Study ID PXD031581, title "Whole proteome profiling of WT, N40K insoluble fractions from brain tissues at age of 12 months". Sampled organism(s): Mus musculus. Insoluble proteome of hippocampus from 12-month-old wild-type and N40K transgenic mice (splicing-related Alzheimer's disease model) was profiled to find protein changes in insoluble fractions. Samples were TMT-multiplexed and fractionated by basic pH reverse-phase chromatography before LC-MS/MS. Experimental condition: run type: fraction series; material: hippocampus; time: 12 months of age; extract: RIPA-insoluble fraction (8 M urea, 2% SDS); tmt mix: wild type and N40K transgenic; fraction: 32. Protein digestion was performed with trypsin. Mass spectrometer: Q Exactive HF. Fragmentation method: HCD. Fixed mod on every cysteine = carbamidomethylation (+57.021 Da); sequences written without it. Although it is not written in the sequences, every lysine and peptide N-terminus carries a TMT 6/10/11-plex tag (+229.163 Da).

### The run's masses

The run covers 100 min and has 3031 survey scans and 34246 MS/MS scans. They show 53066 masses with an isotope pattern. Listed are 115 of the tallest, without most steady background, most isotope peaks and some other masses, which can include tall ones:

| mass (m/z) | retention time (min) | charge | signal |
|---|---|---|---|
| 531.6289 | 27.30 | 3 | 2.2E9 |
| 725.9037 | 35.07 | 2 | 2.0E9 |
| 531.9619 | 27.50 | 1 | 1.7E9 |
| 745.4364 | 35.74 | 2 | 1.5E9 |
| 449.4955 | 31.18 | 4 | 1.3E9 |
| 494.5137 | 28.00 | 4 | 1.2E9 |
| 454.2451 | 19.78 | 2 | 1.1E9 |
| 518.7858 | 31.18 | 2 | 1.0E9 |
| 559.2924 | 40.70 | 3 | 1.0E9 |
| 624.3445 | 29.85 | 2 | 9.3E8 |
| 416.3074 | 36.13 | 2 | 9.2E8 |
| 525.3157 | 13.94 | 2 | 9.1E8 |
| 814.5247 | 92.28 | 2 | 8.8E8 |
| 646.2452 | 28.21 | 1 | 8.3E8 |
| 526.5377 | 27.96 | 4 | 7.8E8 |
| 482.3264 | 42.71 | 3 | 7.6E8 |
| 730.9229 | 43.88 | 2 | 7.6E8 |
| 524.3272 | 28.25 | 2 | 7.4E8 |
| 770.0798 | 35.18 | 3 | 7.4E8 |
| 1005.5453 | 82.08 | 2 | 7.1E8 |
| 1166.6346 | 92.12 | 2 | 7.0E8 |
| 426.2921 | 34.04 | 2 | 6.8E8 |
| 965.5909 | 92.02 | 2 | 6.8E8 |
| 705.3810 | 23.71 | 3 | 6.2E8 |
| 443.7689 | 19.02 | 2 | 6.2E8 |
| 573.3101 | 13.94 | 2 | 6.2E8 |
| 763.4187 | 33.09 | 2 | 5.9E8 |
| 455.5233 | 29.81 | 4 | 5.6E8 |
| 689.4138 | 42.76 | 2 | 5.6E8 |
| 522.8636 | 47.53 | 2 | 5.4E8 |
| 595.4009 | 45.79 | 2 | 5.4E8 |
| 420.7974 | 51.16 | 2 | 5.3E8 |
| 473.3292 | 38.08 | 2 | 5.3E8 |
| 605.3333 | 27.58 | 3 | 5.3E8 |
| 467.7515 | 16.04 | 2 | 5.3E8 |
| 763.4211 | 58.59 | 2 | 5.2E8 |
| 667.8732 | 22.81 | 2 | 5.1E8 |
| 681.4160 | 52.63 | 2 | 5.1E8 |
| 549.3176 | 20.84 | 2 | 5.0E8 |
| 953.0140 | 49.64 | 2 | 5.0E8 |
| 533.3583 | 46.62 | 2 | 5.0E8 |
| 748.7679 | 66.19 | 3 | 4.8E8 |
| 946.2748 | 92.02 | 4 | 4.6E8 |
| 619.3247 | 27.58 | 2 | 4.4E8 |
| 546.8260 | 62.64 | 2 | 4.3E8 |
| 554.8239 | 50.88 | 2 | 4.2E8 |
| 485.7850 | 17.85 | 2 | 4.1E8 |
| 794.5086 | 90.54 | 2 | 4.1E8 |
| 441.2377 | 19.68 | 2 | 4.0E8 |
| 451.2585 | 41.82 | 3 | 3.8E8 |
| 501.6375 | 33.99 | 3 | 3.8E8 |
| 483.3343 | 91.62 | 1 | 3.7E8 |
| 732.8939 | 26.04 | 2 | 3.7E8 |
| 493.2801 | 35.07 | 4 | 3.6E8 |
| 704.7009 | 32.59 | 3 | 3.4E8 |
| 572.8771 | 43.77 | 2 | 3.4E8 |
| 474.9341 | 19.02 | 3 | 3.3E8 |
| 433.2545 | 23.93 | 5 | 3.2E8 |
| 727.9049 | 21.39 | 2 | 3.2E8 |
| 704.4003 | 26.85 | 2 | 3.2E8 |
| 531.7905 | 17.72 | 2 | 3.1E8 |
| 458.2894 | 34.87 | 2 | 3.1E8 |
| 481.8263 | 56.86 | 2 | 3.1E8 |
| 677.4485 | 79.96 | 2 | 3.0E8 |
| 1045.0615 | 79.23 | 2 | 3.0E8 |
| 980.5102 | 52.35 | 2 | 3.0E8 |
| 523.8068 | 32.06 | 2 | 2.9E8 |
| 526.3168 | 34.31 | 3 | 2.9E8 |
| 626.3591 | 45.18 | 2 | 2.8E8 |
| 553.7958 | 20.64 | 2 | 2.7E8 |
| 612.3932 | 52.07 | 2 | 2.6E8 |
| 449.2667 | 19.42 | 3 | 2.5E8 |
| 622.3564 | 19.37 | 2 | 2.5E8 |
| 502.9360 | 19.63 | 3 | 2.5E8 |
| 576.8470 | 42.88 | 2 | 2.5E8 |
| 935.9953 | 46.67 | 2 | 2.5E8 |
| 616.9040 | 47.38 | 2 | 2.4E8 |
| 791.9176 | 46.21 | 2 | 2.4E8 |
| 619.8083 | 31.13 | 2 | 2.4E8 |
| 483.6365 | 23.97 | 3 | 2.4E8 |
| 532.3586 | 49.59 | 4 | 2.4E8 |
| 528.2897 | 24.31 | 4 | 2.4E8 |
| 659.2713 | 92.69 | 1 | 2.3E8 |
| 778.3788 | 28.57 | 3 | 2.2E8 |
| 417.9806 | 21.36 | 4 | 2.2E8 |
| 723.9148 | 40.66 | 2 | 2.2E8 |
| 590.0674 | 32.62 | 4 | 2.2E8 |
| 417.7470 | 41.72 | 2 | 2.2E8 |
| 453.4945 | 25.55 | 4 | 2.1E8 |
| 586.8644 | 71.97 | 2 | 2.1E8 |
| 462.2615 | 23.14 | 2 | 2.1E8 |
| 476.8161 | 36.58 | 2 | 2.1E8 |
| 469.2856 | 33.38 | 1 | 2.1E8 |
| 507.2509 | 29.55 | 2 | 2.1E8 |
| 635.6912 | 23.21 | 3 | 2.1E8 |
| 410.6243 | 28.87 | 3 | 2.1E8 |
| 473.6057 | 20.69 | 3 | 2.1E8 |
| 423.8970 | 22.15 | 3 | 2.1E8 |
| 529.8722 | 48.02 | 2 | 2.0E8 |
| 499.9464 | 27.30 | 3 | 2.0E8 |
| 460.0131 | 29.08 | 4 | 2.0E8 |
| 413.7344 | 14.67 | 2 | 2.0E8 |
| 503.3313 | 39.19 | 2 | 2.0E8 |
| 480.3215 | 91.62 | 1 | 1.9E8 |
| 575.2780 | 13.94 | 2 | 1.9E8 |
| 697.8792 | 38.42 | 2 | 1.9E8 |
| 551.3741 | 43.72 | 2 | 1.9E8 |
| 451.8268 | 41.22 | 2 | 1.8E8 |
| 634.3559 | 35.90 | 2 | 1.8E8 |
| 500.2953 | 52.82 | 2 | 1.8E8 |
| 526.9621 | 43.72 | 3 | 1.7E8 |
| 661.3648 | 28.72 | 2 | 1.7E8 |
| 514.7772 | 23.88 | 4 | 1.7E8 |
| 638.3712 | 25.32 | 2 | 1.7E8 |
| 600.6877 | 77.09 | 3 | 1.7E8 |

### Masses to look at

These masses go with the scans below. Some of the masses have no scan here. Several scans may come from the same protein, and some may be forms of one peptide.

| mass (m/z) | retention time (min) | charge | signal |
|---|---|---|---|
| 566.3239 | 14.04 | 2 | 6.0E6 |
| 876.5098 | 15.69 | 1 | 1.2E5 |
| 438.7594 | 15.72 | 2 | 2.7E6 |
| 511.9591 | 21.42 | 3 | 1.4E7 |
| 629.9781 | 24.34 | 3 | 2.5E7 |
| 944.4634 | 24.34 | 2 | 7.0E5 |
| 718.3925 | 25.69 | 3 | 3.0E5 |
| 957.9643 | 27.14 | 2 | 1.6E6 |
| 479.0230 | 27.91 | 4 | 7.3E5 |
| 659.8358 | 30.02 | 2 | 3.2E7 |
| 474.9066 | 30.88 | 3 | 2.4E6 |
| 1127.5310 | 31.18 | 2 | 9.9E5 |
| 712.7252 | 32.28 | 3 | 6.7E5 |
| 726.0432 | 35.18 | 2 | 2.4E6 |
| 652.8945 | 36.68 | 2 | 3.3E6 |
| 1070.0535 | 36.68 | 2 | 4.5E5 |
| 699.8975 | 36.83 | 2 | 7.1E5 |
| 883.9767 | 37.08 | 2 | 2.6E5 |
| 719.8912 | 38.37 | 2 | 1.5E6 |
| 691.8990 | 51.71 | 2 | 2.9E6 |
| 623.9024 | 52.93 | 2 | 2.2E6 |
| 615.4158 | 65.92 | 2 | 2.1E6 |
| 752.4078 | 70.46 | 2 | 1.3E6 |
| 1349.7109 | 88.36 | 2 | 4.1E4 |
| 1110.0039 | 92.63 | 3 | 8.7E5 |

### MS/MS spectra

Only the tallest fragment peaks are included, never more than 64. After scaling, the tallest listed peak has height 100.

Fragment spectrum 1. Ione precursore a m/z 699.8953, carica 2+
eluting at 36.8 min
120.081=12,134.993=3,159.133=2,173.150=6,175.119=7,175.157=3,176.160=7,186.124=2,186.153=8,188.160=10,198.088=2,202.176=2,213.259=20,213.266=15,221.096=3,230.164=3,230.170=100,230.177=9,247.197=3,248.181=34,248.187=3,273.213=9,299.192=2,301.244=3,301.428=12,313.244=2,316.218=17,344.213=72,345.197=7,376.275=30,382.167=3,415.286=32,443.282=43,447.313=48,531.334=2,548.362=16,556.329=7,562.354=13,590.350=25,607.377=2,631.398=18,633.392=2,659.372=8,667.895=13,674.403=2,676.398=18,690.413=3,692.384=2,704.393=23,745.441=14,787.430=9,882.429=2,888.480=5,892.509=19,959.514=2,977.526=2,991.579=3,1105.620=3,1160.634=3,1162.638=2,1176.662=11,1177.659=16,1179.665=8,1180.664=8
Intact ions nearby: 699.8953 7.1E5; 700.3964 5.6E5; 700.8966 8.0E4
Top candidate: NVFNM(+15.99)TAK
Posterior probability: 99%
Close rivals: none found
Source protein: Small ribosomal subunit protein uS5m (Mrps5, Q99N87)
Peak assignments: 120.081 -> F immonium, 230.170 -> tag ion, 316.218 -> a1, 344.213 -> b1, 376.275 -> y1, 415.286 -> a2, 443.282 -> b2, 447.313 -> y2, 531.334 -> y3-NH3, 548.362 -> y3, 562.354 -> a3, 590.350 -> b3, 631.398 -> y4-CH4SO, 667.895 -> p-CH4SO(2+), 676.398 -> a4, 704.393 -> b4, 745.441 -> y5-CH4SO, 787.430 -> b5-CH4SO, 888.480 -> b6-CH4SO, 892.509 -> y6-CH4SO, 959.514 -> b7-CH4SO, 991.579 -> y7-CH4SO

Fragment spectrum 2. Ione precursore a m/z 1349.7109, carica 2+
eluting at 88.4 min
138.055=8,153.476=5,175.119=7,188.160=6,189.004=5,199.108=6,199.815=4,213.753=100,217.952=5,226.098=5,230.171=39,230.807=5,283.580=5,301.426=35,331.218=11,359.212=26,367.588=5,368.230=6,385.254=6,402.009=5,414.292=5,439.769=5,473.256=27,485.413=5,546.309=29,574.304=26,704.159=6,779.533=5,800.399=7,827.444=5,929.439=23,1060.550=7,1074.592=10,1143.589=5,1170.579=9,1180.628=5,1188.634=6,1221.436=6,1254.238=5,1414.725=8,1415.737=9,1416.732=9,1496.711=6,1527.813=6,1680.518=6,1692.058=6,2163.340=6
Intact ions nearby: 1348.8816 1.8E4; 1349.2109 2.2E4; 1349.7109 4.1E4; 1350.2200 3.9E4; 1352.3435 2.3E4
Top candidate: ENTPEELQLPENPYLQTSPLR at M+1
Posterior probability: 99%
Close rivals: none found
Source protein: Cingulin-like protein 1 (Cgnl1, Q6AW69)
Peak assignments: 175.119 -> y1, 230.171 -> tag ion, 331.218 -> a1, 359.212 -> b1, 368.230 -> y3-NH3, 385.254 -> y3, 473.256 -> b2, 546.309 -> a3, 574.304 -> b3, 800.399 -> b5, 929.439 -> b6, 1074.592 -> y9, 1170.579 -> b8, 1188.634 -> y10, 1414.725 -> y12, 1415.737 -> y12 iso1, 1416.732 -> y12 iso2, 1527.813 -> y13

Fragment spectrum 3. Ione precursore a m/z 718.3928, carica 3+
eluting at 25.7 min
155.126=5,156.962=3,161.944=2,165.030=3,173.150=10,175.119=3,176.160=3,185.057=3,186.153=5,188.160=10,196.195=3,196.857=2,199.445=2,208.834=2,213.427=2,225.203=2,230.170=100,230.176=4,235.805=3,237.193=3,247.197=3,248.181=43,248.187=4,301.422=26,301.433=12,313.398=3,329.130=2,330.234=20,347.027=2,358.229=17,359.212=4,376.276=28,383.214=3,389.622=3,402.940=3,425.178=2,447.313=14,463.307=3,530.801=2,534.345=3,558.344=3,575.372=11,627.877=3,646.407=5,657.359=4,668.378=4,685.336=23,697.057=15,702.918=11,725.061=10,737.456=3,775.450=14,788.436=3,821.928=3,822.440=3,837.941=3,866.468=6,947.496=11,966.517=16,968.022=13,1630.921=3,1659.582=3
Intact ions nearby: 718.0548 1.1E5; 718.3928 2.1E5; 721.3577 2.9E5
Top candidate: QM(+15.99)EDVKGDEAQAK at M+1
Posterior probability: 99%
Close rivals: none found
Source protein: Cingulin-like protein 1 (Cgnl1, Q6AW69)
Peak assignments: 230.170 -> tag ion, 330.234 -> a1, 358.229 -> b1, 376.276 -> y1, 447.313 -> y2, 558.344 -> y3-NH3, 575.372 -> y3, 646.407 -> y4, 685.336 -> b4-CH4SO, 775.450 -> y5, 947.496 -> y7

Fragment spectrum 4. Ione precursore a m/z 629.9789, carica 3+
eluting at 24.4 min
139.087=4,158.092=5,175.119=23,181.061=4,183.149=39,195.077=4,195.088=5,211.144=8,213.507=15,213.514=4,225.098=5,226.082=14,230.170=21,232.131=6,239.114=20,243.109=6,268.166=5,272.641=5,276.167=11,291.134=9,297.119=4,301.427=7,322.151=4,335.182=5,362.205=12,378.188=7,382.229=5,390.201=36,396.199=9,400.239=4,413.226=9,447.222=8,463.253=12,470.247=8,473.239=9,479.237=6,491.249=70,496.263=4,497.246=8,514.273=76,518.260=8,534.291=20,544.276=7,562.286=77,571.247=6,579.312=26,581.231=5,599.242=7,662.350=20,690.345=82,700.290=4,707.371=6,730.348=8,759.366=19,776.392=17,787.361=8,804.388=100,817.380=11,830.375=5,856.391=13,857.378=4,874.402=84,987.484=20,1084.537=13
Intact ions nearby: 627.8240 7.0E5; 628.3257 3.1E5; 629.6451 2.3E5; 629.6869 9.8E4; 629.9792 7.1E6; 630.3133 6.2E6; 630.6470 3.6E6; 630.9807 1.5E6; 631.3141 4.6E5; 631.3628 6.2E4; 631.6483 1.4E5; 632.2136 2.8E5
Top candidate: CTAQNPLGSTDTHTR
Posterior probability: 99%
Close rivals: none found
Source protein: Immunoglobulin superfamily member 21 (Igsf21, Q7TNR6)
Peak assignments: 158.092 -> y1-NH3, 175.119 -> y1, 183.149 -> int. PL-CO, 211.144 -> int. PL, 230.170 -> tag ion, 239.114 -> int. TH, 243.109 -> int. QN, 268.166 -> int. PLG, 276.167 -> y2, 362.205 -> a1, 390.201 -> b1, 396.199 -> y3-NH3, 413.226 -> y3, 463.253 -> a2, 473.239 -> b2-H2O, 491.249 -> b2, 496.263 -> y4-H2O, 497.246 -> y4-NH3, 514.273 -> y4, 534.291 -> a3, 544.276 -> b3-H2O, 562.286 -> b3, 662.350 -> a4, 690.345 -> b4, 730.348 -> y6, 776.392 -> a5, 787.361 -> b5-NH3, 804.388 -> b5, 817.380 -> y7, 856.391 -> y8-H2O, 857.378 -> y8-NH3, 874.402 -> y8, 987.484 -> y9, 1084.537 -> y10

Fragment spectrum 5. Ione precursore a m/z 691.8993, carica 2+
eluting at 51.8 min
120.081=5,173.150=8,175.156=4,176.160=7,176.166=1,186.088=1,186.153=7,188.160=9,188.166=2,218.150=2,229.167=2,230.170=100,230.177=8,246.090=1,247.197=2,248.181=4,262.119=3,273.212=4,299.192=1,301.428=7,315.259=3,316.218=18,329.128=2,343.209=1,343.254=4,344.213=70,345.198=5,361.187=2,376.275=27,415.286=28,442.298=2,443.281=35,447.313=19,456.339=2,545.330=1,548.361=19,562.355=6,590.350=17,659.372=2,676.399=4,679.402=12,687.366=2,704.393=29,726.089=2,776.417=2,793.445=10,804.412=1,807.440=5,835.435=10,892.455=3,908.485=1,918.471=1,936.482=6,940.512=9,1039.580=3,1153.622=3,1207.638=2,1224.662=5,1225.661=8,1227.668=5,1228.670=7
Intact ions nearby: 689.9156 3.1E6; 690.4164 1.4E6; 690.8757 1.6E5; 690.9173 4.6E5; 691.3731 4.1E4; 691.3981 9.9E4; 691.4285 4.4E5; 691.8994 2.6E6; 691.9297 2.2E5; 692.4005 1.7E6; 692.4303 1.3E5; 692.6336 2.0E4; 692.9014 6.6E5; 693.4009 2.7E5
Relative to scan 1, this peptide measures about 15.99 Da lighter. The peaks in common include scan 1's b1, b2, b3, b4, y1, y2 and y3.
Top candidate: NVFNMTAK
Posterior probability: 99%
Close rivals: none found
Source protein: Small ribosomal subunit protein uS5m (Mrps5, Q99N87)
Peak assignments: 120.081 -> F immonium, 230.170 -> tag ion, 246.090 -> int. NM, 262.119 -> int. FN, 316.218 -> a1, 344.213 -> b1, 361.187 -> int. VFN, 376.275 -> y1, 415.286 -> a2, 443.281 -> b2, 447.313 -> y2, 548.361 -> y3, 562.355 -> a3, 590.350 -> b3, 676.399 -> a4, 679.402 -> y4, 687.366 -> b4-NH3, 704.393 -> b4, 776.417 -> y5-NH3, 793.445 -> y5, 807.440 -> a5, 835.435 -> b5, 908.485 -> a6, 918.471 -> b6-H2O, 936.482 -> b6, 940.512 -> y6, 1039.580 -> y7

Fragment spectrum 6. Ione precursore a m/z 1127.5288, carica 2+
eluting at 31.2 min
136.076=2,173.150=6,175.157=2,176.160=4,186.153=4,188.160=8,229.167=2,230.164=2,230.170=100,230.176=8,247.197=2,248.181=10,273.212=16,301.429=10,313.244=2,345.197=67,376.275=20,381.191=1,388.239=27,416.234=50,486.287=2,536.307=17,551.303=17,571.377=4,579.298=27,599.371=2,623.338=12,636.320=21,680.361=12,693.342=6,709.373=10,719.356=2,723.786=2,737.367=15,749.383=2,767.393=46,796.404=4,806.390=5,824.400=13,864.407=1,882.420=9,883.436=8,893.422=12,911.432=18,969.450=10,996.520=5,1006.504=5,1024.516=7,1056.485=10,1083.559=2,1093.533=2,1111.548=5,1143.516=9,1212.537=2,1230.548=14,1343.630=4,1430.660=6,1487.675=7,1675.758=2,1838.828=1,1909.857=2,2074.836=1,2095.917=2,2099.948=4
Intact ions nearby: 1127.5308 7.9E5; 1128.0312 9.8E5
Top candidate: DAYGTSSLSSSSN(+0.98)SGSCK
Posterior probability: 99%
Close rivals: none found
Source protein: Isoform 2 of Syntaphilin (Snph, Q80U23-2) (or a close relative)
Peak assignments: 136.076 -> Y immonium, 230.170 -> tag ion, 345.197 -> b1, 376.275 -> y1, 388.239 -> a2, 416.234 -> b2, 536.307 -> y2, 551.303 -> a3, 579.298 -> b3, 623.338 -> y3, 636.320 -> b4, 680.361 -> y4, 709.373 -> a5, 719.356 -> b5-H2O, 737.367 -> b5, 749.383 -> y5-H2O, 767.393 -> y5, 796.404 -> a6, 806.390 -> b6-H2O, 824.400 -> b6, 864.407 -> y6-H2O, 882.420 -> y6, 883.436 -> a7, 893.422 -> b7-H2O, 911.432 -> b7, 969.450 -> y7, 996.520 -> a8, 1006.504 -> b8-H2O, 1024.516 -> b8, 1056.485 -> y8, 1083.559 -> a9, 1093.533 -> b9-H2O, 1111.548 -> b9, 1143.516 -> y9, 1212.537 -> y10-H2O, 1230.548 -> y10, 1343.630 -> y11, 1430.660 -> y12, 1487.675 -> b13, 1675.758 -> y15, 1838.828 -> y16, 1909.857 -> y17

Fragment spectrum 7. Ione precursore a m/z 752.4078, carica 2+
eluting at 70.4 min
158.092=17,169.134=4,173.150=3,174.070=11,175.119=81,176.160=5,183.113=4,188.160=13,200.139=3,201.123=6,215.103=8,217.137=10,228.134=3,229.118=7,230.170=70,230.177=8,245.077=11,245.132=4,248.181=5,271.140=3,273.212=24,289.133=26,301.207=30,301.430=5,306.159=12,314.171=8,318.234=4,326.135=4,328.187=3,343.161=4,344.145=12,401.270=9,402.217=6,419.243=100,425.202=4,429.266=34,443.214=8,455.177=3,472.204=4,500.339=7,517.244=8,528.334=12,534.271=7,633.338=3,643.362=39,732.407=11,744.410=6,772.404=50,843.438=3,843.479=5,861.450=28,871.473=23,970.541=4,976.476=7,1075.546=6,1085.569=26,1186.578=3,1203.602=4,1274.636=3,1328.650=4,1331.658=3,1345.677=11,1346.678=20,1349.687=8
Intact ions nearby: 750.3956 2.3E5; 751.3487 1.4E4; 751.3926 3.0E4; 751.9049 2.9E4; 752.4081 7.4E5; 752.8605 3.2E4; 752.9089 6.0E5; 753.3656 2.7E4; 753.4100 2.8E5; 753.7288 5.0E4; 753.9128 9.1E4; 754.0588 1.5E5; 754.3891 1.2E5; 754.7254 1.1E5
Top candidate: AQVDEVVDIMR
Posterior probability: 99%
Close rivals: none found
Source protein: Vesicle-associated membrane protein 2 (Vamp2, P63044)
Peak assignments: 158.092 -> y1-NH3, 175.119 -> y1, 200.139 -> int. QV-CO, 201.123 -> int. EV-CO, 215.103 -> int. VD, 217.137 -> int. IM-CO, 228.134 -> int. QV, 229.118 -> int. EV, 230.170 -> tag ion, 245.077 -> int. DE, 245.132 -> int. IM, 273.212 -> a1, 289.133 -> y2-NH3, 301.207 -> b1, 306.159 -> y2, 314.171 -> int. VVD, 326.135 -> int. VDE-H2O, 328.187 -> int. EVV, 343.161 -> int. QVD, 344.145 -> int. VDE, 401.270 -> a2, 402.217 -> y3-NH3, 419.243 -> y3, 429.266 -> b2, 443.214 -> int. VDEV, 472.204 -> int. QVDE, 500.339 -> a3, 517.244 -> y4-NH3, 528.334 -> b3, 534.271 -> y4, 633.338 -> y5, 643.362 -> b4, 732.407 -> y6, 744.410 -> a5, 772.404 -> b5, 843.438 -> y7-H2O, 843.479 -> a6, 861.450 -> y7, 871.473 -> b6, 970.541 -> b7, 976.476 -> y8, 1075.546 -> y9, 1085.569 -> b8, 1186.578 -> y10-NH3, 1203.602 -> y10

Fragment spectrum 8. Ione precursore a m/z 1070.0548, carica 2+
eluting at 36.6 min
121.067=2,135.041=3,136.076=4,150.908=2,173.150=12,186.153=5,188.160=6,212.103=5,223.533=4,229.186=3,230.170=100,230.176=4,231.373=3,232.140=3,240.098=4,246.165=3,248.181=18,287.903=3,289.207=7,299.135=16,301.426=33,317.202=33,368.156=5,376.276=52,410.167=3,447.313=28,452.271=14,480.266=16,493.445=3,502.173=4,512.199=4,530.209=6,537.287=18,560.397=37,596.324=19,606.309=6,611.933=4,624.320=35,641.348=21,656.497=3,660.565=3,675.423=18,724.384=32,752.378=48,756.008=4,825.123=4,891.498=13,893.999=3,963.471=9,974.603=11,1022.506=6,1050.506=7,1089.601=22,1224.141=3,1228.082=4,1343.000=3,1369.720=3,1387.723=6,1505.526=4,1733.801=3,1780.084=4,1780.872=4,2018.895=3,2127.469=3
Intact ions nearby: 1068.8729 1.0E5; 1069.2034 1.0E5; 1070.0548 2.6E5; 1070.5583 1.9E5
Top candidate: SYGSQPNSPTSEDLAK
Posterior probability: 99%
Close rivals: none found
Source protein: Cingulin-like protein 1 (Cgnl1, Q6AW69)
Peak assignments: 136.076 -> Y immonium, 212.103 -> int. PN, 230.170 -> tag ion, 289.207 -> a1, 299.135 -> int. PNS, 317.202 -> b1, 376.276 -> y1, 447.313 -> y2, 452.271 -> a2, 480.266 -> b2, 530.209 -> int. PTSED, 537.287 -> b3, 560.397 -> y3, 596.324 -> a4, 606.309 -> b4-H2O, 624.320 -> b4, 675.423 -> y4, 724.384 -> a5, 752.378 -> b5, 891.498 -> y6, 963.471 -> b7, 1022.506 -> a8, 1050.506 -> b8, 1089.601 -> y8, 1369.720 -> y11-H2O, 1387.723 -> y11

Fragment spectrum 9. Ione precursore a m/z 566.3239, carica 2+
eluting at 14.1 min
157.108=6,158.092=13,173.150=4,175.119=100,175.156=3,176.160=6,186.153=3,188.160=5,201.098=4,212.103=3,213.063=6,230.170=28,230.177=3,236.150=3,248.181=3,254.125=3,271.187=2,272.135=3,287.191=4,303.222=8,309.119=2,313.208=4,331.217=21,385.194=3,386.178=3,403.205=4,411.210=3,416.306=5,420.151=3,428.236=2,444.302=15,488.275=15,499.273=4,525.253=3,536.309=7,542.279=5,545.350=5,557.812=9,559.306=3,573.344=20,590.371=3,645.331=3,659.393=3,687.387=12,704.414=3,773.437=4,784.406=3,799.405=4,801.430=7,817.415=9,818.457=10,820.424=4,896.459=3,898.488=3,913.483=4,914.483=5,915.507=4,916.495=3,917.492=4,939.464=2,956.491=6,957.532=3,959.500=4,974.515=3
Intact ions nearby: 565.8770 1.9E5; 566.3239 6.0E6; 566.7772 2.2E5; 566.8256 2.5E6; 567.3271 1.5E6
Top candidate: TLENNRR
Posterior probability: 98%
Close rivals: none found
Source protein: Metabotropic glutamate receptor 7 (Grm7, Q68ED2)
Peak assignments: 157.108 -> y1-H2O, 158.092 -> y1-NH3, 175.119 -> y1, 230.170 -> tag ion, 303.222 -> a1, 313.208 -> y2-H2O, 331.217 -> b1, 385.194 -> int. NNR, 416.306 -> a2, 428.236 -> y3-NH3, 444.302 -> b2, 542.279 -> y4-NH3, 545.350 -> a3, 557.812 -> p-NH3(2+), 559.306 -> y4, 573.344 -> b3, 659.393 -> a4, 687.387 -> b4, 773.437 -> a5, 784.406 -> b5-NH3, 801.430 -> b5, 957.532 -> b6

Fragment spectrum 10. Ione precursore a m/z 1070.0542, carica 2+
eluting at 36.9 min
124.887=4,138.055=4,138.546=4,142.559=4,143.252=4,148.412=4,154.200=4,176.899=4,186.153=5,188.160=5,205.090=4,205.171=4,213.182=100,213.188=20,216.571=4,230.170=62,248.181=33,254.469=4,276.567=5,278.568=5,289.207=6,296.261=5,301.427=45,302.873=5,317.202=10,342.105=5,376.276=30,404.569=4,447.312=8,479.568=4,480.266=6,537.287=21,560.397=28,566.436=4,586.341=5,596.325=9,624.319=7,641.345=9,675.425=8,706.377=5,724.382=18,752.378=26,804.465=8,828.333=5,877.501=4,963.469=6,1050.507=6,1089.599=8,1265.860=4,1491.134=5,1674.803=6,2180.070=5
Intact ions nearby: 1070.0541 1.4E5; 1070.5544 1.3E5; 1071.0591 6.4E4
The same precursor as scan 8 and at about the same time. The peaks in common include that scan's b5, b7, b8, y1, y2, y3, y4 and y8.
Top candidate: SYGSQPNSPTSEDLAK
Posterior probability: 99%
Close rivals: none found
Source protein: Cingulin-like protein 1 (Cgnl1, Q6AW69)
Peak assignments: 230.170 -> tag ion, 289.207 -> a1, 317.202 -> b1, 376.276 -> y1, 447.312 -> y2, 480.266 -> b2, 537.287 -> b3, 560.397 -> y3, 596.325 -> a4, 624.319 -> b4, 675.425 -> y4, 724.382 -> a5, 752.378 -> b5, 804.465 -> y5, 963.469 -> b7, 1050.507 -> b8, 1089.599 -> y8

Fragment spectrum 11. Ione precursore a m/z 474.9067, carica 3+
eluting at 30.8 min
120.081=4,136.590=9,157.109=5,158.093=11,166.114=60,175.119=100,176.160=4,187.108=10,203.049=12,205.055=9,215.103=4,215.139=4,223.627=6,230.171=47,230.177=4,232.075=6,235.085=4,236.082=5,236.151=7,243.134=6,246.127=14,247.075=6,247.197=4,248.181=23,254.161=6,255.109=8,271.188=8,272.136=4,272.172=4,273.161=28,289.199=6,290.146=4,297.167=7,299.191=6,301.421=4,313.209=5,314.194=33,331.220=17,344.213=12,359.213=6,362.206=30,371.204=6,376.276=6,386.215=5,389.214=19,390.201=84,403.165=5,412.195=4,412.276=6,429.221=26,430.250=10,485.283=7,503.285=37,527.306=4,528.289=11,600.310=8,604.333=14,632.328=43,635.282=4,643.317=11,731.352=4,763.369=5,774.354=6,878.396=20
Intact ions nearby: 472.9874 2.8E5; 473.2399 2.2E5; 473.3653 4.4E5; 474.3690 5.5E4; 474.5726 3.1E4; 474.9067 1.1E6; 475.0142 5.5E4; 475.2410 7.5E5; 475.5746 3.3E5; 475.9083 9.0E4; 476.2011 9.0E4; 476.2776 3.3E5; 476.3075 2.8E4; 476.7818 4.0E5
Top candidate: CLEMDVDRR
Posterior probability: 99%
Close rivals: none found
Source protein: Serine/threonine-protein kinase PAK 3 (Pak3, Q61036)
Peak assignments: 157.109 -> y1-H2O, 158.093 -> y1-NH3, 166.114 -> y2(2+), 175.119 -> y1, 187.108 -> int. DV-CO, 215.103 -> int. DV, 215.139 -> int. LE-CO, 223.627 -> y3(2+), 230.171 -> tag ion, 243.134 -> int. LE, 247.075 -> int. MD, 272.136 -> int. DR, 273.161 -> y4(2+), 313.209 -> y2-H2O, 314.194 -> y2-NH3, 331.220 -> y2, 362.206 -> a1, 371.204 -> int. VDR, 390.201 -> b1, 429.221 -> y3-NH3, 503.285 -> b2, 527.306 -> y4-H2O, 528.289 -> y4-NH3, 604.333 -> a3, 632.328 -> b3, 643.317 -> y5-NH3, 763.369 -> b4, 774.354 -> y6-NH3, 878.396 -> b5

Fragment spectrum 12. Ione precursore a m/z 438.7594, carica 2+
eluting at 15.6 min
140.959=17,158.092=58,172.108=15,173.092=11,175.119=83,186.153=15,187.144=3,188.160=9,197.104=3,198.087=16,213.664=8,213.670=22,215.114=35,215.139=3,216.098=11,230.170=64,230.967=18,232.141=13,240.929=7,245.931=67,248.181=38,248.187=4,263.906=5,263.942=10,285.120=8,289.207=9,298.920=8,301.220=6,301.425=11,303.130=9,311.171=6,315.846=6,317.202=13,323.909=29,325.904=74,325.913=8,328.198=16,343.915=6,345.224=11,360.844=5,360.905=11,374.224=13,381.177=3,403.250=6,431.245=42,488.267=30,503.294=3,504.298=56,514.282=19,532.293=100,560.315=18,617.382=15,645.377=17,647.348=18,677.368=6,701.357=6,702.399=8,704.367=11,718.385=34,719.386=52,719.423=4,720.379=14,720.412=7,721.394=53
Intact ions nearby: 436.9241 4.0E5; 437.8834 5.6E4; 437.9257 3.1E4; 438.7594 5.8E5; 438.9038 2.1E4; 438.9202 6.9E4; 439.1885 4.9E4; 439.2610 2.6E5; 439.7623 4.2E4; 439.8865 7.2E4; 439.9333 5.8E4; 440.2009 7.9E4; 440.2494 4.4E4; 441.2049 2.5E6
Top candidate: SGGTLGR
Posterior probability: 99%
Close rivals: none found
Source protein: Isoform 2 of Syntaphilin (Snph, Q80U23-2)
Peak assignments: 158.092 -> y1-NH3, 175.119 -> y1, 198.087 -> int. GGT-H2O, 215.114 -> y2-NH3, 216.098 -> int. GGT, 230.170 -> tag ion, 232.141 -> y2, 289.207 -> a1, 317.202 -> b1, 328.198 -> y3-NH3, 345.224 -> y3, 374.224 -> b2, 403.250 -> a3, 431.245 -> b3, 503.294 -> y5, 504.298 -> a4, 514.282 -> b4-H2O, 532.293 -> b4, 560.315 -> y6, 617.382 -> a5, 645.377 -> b5, 702.399 -> b6

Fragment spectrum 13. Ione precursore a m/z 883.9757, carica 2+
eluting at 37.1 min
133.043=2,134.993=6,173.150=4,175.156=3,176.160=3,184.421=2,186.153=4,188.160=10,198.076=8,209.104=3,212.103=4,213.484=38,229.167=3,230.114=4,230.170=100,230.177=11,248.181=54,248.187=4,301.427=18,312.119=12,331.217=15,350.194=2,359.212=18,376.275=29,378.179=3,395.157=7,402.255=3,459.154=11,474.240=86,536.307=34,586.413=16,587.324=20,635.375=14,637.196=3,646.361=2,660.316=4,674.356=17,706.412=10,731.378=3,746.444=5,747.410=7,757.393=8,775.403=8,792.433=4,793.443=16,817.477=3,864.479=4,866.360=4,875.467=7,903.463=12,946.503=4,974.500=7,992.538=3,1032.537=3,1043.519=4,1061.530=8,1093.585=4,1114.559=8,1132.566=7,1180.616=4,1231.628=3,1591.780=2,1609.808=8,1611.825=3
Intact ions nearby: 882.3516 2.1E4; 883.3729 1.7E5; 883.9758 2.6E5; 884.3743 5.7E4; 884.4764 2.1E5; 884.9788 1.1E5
Top candidate: EDLSTQASAVCK
Posterior probability: 99%
Close rivals: none found
Source protein: Zinc finger with KRAB and SCAN domains 16 (Zkscan16, A2ALW2)
Peak assignments: 133.043 -> C(cam) immonium, 212.103 -> int. TQ-H2O, 230.114 -> int. TQ, 230.170 -> tag ion, 331.217 -> a1, 359.212 -> b1, 376.275 -> y1, 474.240 -> b2, 536.307 -> y2, 587.324 -> b3, 635.375 -> y3, 646.361 -> a4, 674.356 -> b4, 706.412 -> y4, 747.410 -> a5, 757.393 -> b5-H2O, 775.403 -> b5, 793.443 -> y5, 864.479 -> y6, 875.467 -> a6, 903.463 -> b6, 946.503 -> a7, 974.500 -> b7, 992.538 -> y7, 1043.519 -> b8-H2O, 1061.530 -> b8, 1093.585 -> y8, 1114.559 -> b9-H2O, 1132.566 -> b9, 1180.616 -> y9, 1231.628 -> b10

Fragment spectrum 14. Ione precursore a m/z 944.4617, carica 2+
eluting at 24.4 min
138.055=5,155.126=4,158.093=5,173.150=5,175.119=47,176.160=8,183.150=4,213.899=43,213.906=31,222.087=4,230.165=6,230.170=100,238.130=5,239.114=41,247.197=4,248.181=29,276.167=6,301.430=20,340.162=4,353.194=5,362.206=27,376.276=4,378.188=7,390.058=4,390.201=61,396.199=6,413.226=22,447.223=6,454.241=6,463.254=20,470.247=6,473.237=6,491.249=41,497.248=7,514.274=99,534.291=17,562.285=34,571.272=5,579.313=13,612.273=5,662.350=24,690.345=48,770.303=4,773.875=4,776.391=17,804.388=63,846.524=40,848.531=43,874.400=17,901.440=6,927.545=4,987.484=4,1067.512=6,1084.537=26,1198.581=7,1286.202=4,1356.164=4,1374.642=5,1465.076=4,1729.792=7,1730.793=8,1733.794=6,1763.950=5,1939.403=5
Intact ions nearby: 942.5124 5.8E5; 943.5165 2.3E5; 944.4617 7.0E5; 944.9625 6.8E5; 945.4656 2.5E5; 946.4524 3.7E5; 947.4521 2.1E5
The same neutral mass as scan 4, at another charge and at about the same time. The peaks in common include scan 4's b5, y1, y2, y3, y4, y8, y9 and y10.
Top candidate: CTAQNPLGSTDTHTR
Posterior probability: 99%
Close rivals: none found
Source protein: Immunoglobulin superfamily member 21 (Igsf21, Q7TNR6)
Peak assignments: 158.093 -> y1-NH3, 175.119 -> y1, 230.170 -> tag ion, 239.114 -> int. TH, 276.167 -> y2, 340.162 -> int. QNP, 362.206 -> a1, 390.201 -> b1, 396.199 -> y3-NH3, 413.226 -> y3, 463.254 -> a2, 473.237 -> b2-H2O, 491.249 -> b2, 497.248 -> y4-NH3, 514.274 -> y4, 534.291 -> a3, 562.285 -> b3, 571.272 -> int. PLGSTD, 612.273 -> y5-NH3, 662.350 -> a4, 690.345 -> b4, 776.391 -> a5, 804.388 -> b5, 874.400 -> y8, 901.440 -> b6, 987.484 -> y9, 1067.512 -> y10-NH3, 1084.537 -> y10, 1198.581 -> y11, 1374.642 -> b11

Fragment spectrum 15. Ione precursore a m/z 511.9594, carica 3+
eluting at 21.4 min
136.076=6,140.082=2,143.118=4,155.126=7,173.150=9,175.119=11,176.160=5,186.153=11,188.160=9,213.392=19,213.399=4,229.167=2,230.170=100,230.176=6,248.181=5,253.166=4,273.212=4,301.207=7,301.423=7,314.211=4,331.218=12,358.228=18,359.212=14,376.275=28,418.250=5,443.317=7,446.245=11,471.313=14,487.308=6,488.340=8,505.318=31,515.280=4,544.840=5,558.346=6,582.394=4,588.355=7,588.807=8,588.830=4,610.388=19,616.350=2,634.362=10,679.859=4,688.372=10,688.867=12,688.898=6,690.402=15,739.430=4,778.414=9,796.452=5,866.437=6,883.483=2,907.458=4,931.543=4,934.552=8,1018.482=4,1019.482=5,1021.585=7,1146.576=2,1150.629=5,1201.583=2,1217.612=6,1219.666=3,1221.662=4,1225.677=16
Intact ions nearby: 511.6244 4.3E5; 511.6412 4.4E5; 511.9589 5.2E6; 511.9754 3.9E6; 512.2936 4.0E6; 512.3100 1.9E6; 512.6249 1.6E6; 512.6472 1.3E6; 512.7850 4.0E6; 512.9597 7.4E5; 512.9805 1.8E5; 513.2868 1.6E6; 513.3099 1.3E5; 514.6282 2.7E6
Top candidate: AGLREGSEEK
Posterior probability: 99%
Close rivals: none found
Source protein: Erythrocyte membrane protein band 4.1 like 1 (Epb41l1, E9PV14)
Peak assignments: 230.170 -> tag ion, 253.166 -> y2(2+), 273.212 -> a1, 301.207 -> b1, 314.211 -> b4(2+), 358.228 -> b2, 376.275 -> y1, 443.317 -> a3, 471.313 -> b3, 487.308 -> y2-H2O, 505.318 -> y2, 515.280 -> b8(2+), 588.830 -> y8(2+), 610.388 -> b4-NH3, 616.350 -> y3-H2O, 634.362 -> y3, 739.430 -> b5-NH3, 778.414 -> y5, 796.452 -> b6-NH3, 883.483 -> b7-NH3, 907.458 -> y6

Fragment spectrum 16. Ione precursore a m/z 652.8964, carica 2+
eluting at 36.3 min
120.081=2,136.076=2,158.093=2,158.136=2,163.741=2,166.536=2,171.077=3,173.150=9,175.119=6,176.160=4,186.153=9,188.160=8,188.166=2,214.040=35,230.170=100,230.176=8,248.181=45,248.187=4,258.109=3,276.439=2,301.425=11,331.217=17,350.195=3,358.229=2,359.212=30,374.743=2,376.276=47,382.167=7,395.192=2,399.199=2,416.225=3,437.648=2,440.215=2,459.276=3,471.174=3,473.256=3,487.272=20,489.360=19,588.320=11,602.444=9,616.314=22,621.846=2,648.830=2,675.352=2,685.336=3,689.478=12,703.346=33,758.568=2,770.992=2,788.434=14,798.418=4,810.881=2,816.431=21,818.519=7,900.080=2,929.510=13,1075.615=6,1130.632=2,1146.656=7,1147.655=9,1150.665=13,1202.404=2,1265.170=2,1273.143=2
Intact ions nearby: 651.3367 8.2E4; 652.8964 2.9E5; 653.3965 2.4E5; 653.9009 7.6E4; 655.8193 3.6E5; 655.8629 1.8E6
Top candidate: EQESLIK
Posterior probability: 90%
Close rivals: EQESILK (5%)
I/L variants: identical fragment masses.
Source protein: Vacuolar protein sorting 13D (Vps13d, B1ART2)
Peak assignments (best match): 230.170 -> tag ion, 258.109 -> int. QE, 331.217 -> a1, 359.212 -> b1, 376.276 -> y1, 459.276 -> a2, 487.272 -> b2, 489.360 -> y2, 588.320 -> a3, 602.444 -> y3, 616.314 -> b3, 675.352 -> a4, 685.336 -> b4-H2O, 689.478 -> y4, 703.346 -> b4, 788.434 -> a5, 798.418 -> b5-H2O, 816.431 -> b5, 818.519 -> y5, 929.510 -> b6

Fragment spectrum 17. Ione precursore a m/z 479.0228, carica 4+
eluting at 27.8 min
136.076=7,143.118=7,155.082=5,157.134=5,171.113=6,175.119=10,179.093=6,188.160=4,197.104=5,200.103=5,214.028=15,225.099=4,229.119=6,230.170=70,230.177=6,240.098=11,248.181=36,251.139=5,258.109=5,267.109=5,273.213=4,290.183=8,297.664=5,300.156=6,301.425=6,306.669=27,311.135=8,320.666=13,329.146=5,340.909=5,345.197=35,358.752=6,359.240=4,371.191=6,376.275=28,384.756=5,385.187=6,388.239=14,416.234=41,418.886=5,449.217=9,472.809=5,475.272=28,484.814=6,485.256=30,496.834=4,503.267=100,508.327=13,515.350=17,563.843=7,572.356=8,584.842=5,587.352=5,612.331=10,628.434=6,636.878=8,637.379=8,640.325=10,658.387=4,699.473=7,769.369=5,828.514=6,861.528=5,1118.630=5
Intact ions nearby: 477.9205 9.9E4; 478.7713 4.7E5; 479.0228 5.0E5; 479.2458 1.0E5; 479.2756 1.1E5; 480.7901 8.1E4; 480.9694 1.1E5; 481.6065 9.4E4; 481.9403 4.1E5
Top candidate: DASHEQAVEAIRK at M+1
Posterior probability: 99%
Close rivals: none found
Source protein: Multiple PDZ domain protein (Mpdz, Q8VBX6)
Peak assignments: 143.118 -> int. AV-CO, 171.113 -> int. AV, 197.104 -> int. SH-CO, 200.103 -> int. QA, 225.099 -> int. SH, 229.119 -> int. VE, 230.170 -> tag ion, 240.098 -> int. EQ-H2O, 258.109 -> int. EQ, 267.109 -> int. HE, 300.156 -> int. AVE, 311.135 -> int. EQA-H2O, 320.666 -> b4(2+), 329.146 -> int. EQA, 345.197 -> b1, 358.752 -> y4(2+), 371.191 -> int. AVEA, 376.275 -> y1, 385.187 -> b5(2+), 388.239 -> a2, 416.234 -> b2, 449.217 -> b6(2+), 472.809 -> y6(2+), 475.272 -> a3, 485.256 -> b3-H2O, 503.267 -> b3, 508.327 -> y7(2+), 515.350 -> y2-NH3, 563.843 -> y8-NH3(2+), 572.356 -> y8(2+), 612.331 -> a4, 628.434 -> y3-NH3, 636.878 -> y9(2+), 637.379 -> y9(2+) iso1, 640.325 -> b4, 699.473 -> y4-NH3, 769.369 -> b5, 828.514 -> y5-NH3

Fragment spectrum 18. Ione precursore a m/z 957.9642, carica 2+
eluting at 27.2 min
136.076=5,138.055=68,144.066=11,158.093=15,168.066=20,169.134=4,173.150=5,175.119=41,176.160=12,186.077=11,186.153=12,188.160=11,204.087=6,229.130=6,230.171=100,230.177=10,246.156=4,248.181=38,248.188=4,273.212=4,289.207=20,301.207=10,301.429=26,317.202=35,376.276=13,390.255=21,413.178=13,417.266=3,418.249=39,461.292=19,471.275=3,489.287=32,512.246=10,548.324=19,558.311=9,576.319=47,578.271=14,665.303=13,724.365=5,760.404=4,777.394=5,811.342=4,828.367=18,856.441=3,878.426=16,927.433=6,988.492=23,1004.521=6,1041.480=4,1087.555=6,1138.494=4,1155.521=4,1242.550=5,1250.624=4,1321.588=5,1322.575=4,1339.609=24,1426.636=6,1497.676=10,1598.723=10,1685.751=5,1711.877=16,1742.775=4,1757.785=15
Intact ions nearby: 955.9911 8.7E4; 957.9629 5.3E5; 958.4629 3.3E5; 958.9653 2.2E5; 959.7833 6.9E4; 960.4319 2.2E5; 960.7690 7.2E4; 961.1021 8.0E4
Top candidate: STASPSNNVYSGGSMAR
Posterior probability: 99%
Close rivals: none found
Source protein: Serine/threonine-protein kinase MARK1 (Mark1, Q8VHJ5)
Peak assignments: 136.076 -> Y immonium, 158.093 -> y1-NH3, 175.119 -> y1, 229.130 -> y2-NH3, 230.171 -> tag ion, 246.156 -> y2, 289.207 -> a1, 317.202 -> b1, 390.255 -> a2, 413.178 -> int. PSNN, 418.249 -> b2, 461.292 -> a3, 471.275 -> b3-H2O, 489.287 -> b3, 512.246 -> int. PSNNV, 548.324 -> a4, 558.311 -> b4-H2O, 576.319 -> b4, 578.271 -> y6, 665.303 -> y7, 760.404 -> b6, 811.342 -> y8-NH3, 828.367 -> y8, 856.441 -> b7-H2O, 927.433 -> y9, 988.492 -> b8, 1041.480 -> y10, 1087.555 -> b9, 1138.494 -> y11-NH3, 1155.521 -> y11, 1242.550 -> y12, 1250.624 -> b10, 1321.588 -> y13-H2O, 1322.575 -> y13-NH3, 1339.609 -> y13, 1426.636 -> y14, 1497.676 -> y15, 1598.723 -> y16

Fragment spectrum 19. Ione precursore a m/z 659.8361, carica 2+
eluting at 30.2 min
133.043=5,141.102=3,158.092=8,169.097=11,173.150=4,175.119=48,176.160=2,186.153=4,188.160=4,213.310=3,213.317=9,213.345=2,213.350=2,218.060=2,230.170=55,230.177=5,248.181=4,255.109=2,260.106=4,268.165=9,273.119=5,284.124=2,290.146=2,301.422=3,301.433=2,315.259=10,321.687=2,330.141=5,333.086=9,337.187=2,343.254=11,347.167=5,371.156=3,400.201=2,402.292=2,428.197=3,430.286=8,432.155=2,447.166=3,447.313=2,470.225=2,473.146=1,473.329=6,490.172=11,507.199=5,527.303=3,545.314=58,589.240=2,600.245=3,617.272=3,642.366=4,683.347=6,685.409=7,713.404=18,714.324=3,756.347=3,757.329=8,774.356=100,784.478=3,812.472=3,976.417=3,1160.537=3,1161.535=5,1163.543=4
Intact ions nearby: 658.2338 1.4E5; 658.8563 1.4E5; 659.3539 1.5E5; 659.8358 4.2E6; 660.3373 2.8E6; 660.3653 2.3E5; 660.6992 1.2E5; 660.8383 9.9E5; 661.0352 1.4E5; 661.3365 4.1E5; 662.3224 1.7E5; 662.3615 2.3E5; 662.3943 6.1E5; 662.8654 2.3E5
Top candidate: LSDPAVCGDR
Posterior probability: 99%
Close rivals: none found
Source protein: Isoform 2 of Syntaphilin (Snph, Q80U23-2) (or a close relative)
Peak assignments: 133.043 -> C(cam) immonium, 141.102 -> int. PA-CO, 158.092 -> y1-NH3, 169.097 -> int. PA, 175.119 -> y1, 218.060 -> int. CG, 230.170 -> tag ion, 260.106 -> int. VC, 268.165 -> int. PAV, 273.119 -> y2-NH3, 284.124 -> int. DPA, 290.146 -> y2, 315.259 -> a1, 330.141 -> y3-NH3, 333.086 -> int. CGD, 343.254 -> b1, 347.167 -> y3, 371.156 -> int. SDPA, 402.292 -> a2, 428.197 -> int. PAVC, 430.286 -> b2, 432.155 -> int. VCGD, 490.172 -> y4-NH3, 507.199 -> y4, 527.303 -> b3-H2O, 545.314 -> b3, 589.240 -> y5-NH3, 600.245 -> int. PAVCGD, 642.366 -> b4, 685.409 -> a5, 713.404 -> b5, 756.347 -> y7-H2O, 757.329 -> y7-NH3, 774.356 -> y7, 784.478 -> a6, 812.472 -> b6, 976.417 -> y9

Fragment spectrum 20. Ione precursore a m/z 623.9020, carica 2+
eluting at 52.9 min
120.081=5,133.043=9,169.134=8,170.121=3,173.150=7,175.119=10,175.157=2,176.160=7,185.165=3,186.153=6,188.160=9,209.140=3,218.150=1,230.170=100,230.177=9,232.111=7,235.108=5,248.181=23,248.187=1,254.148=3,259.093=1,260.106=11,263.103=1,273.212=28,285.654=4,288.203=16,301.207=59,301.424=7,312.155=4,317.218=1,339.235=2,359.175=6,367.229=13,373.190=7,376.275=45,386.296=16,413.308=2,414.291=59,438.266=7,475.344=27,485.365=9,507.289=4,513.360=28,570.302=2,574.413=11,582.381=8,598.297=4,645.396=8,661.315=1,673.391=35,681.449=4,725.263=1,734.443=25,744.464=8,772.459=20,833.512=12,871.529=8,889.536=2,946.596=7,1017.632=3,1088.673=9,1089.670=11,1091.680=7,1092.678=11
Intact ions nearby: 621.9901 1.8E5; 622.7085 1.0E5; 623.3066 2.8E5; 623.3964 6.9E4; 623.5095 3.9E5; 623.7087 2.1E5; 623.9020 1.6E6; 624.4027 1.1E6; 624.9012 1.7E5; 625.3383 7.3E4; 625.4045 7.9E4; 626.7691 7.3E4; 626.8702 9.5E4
Top candidate: ALVCVVK
Posterior probability: 99%
Close rivals: none found
Source protein: WD repeat and FYVE domain-containing protein 3 (Wdfy3, Q6VNB8)
Peak assignments: 133.043 -> C(cam) immonium, 230.170 -> tag ion, 232.111 -> int. VC-CO, 260.106 -> int. VC, 273.212 -> a1, 301.207 -> b1, 359.175 -> int. VCV, 373.190 -> int. LVC, 376.275 -> y1, 386.296 -> a2, 414.291 -> b2, 475.344 -> y2, 485.365 -> a3, 513.360 -> b3, 574.413 -> y3, 645.396 -> a4, 673.391 -> b4, 734.443 -> y4, 744.464 -> a5, 772.459 -> b5, 833.512 -> y5, 871.529 -> b6, 946.596 -> y6

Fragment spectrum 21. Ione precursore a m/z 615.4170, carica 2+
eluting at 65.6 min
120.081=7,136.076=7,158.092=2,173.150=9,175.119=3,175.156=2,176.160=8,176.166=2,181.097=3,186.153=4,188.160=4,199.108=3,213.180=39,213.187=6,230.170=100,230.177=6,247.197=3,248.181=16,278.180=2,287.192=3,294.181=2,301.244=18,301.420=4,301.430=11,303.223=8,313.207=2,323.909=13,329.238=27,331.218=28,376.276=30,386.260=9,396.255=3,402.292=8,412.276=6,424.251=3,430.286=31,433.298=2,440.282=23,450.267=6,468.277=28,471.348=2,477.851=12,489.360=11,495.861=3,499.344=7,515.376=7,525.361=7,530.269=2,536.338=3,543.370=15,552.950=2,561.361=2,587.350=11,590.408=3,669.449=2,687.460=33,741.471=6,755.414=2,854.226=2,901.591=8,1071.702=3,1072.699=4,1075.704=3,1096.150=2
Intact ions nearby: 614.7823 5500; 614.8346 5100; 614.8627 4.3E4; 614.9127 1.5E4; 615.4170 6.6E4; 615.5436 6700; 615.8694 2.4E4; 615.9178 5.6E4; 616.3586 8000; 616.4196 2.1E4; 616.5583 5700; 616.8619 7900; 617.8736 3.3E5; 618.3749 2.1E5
Top candidate: VTLPTIK
Posterior probability: 99%
Close rivals: none found
Source protein: Serine/threonine-protein kinase MARK1 (Mark1, Q8VHJ5)
Peak assignments: 230.170 -> tag ion, 301.244 -> a1, 329.238 -> b1, 376.276 -> y1, 402.292 -> a2, 412.276 -> b2-H2O, 430.286 -> b2, 471.348 -> y2-H2O, 489.360 -> y2, 515.376 -> a3, 525.361 -> b3-H2O, 543.370 -> b3, 590.408 -> y3, 669.449 -> y4-H2O, 687.460 -> y4, 741.471 -> b5, 901.591 -> y6

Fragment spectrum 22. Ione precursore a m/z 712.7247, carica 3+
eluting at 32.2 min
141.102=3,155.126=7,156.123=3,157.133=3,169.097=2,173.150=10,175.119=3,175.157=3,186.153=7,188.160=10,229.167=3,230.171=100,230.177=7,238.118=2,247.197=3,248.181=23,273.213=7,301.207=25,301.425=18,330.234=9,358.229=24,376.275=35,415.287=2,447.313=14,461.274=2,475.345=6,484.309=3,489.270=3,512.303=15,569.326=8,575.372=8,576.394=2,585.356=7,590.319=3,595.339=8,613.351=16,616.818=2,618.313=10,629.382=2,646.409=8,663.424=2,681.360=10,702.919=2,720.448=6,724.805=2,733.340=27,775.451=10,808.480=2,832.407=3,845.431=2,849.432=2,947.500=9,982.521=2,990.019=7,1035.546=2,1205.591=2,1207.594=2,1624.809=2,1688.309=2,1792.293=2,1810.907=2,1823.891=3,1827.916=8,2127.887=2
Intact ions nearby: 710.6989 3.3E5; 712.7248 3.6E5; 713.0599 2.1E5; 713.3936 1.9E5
Top candidate: QMEDVKGDEAQAK
Posterior probability: 99%
Close rivals: none found
Source protein: Cingulin-like protein 1 (Cgnl1, Q6AW69)
Peak assignments: 230.171 -> tag ion, 330.234 -> a1, 358.229 -> b1, 376.275 -> y1, 447.313 -> y2, 461.274 -> a2, 489.270 -> b2, 575.372 -> y3, 590.319 -> a3, 595.339 -> b6(2+), 618.313 -> b3, 629.382 -> y4-NH3, 646.409 -> y4, 681.360 -> b8(2+), 733.340 -> b4, 775.451 -> y5, 832.407 -> b5, 845.431 -> b11(2+), 947.500 -> y7

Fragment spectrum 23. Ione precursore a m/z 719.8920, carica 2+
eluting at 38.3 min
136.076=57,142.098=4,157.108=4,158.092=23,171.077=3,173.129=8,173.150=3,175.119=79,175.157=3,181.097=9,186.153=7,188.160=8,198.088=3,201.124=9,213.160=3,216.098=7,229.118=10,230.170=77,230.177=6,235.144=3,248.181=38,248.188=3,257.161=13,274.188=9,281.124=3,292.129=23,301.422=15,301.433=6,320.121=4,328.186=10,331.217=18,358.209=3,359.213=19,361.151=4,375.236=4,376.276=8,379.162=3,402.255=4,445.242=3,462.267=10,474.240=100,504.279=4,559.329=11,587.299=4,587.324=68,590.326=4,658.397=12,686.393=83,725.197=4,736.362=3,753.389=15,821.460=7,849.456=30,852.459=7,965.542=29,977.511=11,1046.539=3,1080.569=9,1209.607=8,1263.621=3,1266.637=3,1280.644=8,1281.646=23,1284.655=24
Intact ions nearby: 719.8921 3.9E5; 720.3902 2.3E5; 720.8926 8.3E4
Top candidate: EDLVYQSTVR
Posterior probability: 99%
Close rivals: none found
Source protein: Immunoglobulin superfamily member 21 (Igsf21, Q7TNR6)
Peak assignments: 136.076 -> Y immonium, 157.108 -> y1-H2O, 158.092 -> y1-NH3, 173.129 -> int. TV-CO, 175.119 -> y1, 198.088 -> int. QS-H2O, 201.124 -> int. TV, 213.160 -> int. LV, 216.098 -> int. QS, 229.118 -> int. DL, 230.170 -> tag ion, 257.161 -> y2-NH3, 274.188 -> y2, 292.129 -> int. YQ, 328.186 -> int. DLV, 331.217 -> a1, 358.209 -> y3-NH3, 359.213 -> b1, 361.151 -> int. YQS-H2O, 375.236 -> y3, 379.162 -> int. YQS, 445.242 -> y4-NH3, 462.267 -> y4, 474.240 -> b2, 504.279 -> int. LVYQ, 559.329 -> a3, 587.324 -> b3, 590.326 -> y5, 658.397 -> a4, 686.393 -> b4, 736.362 -> y6-NH3, 753.389 -> y6, 821.460 -> a5, 849.456 -> b5, 852.459 -> y7, 965.542 -> y8, 977.511 -> b6, 1046.539 -> b7-H2O, 1080.569 -> y9

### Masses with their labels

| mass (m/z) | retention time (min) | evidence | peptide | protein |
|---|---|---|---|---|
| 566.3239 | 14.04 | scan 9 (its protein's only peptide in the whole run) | TLENNRR | Grm7 (rests on one peptide) |
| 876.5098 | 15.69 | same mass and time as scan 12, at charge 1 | SGGTLGR | Snph |
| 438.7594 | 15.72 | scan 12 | SGGTLGR | Snph |
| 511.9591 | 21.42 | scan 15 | AGLREGSEEK | Epb41l1 |
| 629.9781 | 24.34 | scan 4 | CTAQNPLGSTDTHTR | Igsf21 |
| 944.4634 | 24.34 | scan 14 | CTAQNPLGSTDTHTR | Igsf21 |
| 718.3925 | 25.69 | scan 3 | QM(+15.99)EDVKGDEAQAK at M+1 | Cgnl1 |
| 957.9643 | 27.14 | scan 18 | STASPSNNVYSGGSMAR | Mark1 |
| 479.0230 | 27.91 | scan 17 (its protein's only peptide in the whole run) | DASHEQAVEAIRK at M+1 | Mpdz (rests on one peptide) |
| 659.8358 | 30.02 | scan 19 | LSDPAVCGDR | Snph (or a close relative) |
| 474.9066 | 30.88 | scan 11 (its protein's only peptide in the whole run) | CLEMDVDRR | Pak3 (rests on one peptide) |
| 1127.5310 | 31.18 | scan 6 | DAYGTSSLSSSSN(+0.98)SGSCK | Snph (or a close relative) |
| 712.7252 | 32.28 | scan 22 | QMEDVKGDEAQAK | Cgnl1 |
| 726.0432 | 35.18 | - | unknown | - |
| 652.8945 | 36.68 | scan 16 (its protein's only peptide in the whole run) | EQESLIK | Vps13d (rests on one peptide) |
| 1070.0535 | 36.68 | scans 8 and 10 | SYGSQPNSPTSEDLAK | Cgnl1 |
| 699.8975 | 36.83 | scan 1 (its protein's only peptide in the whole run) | NVFNM(+15.99)TAK | Mrps5 (rests on one peptide) |
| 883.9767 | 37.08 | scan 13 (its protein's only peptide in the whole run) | EDLSTQASAVCK | Zkscan16 (rests on one peptide) |
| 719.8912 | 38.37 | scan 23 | EDLVYQSTVR | Igsf21 |
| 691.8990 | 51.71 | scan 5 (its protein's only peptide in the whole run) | NVFNMTAK | Mrps5 (rests on one peptide) |
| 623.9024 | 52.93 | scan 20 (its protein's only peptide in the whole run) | ALVCVVK | Wdfy3 (rests on one peptide) |
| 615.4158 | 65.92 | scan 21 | VTLPTIK | Mark1 |
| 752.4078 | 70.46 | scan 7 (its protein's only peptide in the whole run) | AQVDEVVDIMR | Vamp2 (rests on one peptide) |
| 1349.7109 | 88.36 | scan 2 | ENTPEELQLPENPYLQTSPLR at M+1 | Cgnl1 |
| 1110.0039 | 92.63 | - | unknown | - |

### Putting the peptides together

- Scans 2, 3, 8, 10 and 22: 3 peptides of Cingulin-like protein 1 (Cgnl1, Q6AW69). These scans cover residues 96-116, 196-211 and 847-859 of its 1297 residues.
- Scans 4, 14 and 23: 2 peptides of Immunoglobulin superfamily member 21 (Igsf21, Q7TNR6). These scans cover residues 93-102 and 413-427 of its 468 residues.
- Scans 6, 12 and 19: 3 peptides of Isoform 2 of Syntaphilin (Snph, Q80U23-2). These scans cover residues 17-23, 60-77 and 251-260 of its 528 residues. 2 of the peptides could also come from a close relative.
- Scans 18 and 21: 2 peptides of Serine/threonine-protein kinase MARK1 (Mark1, Q8VHJ5). These scans cover residues 485-501 and 564-570 of its 795 residues.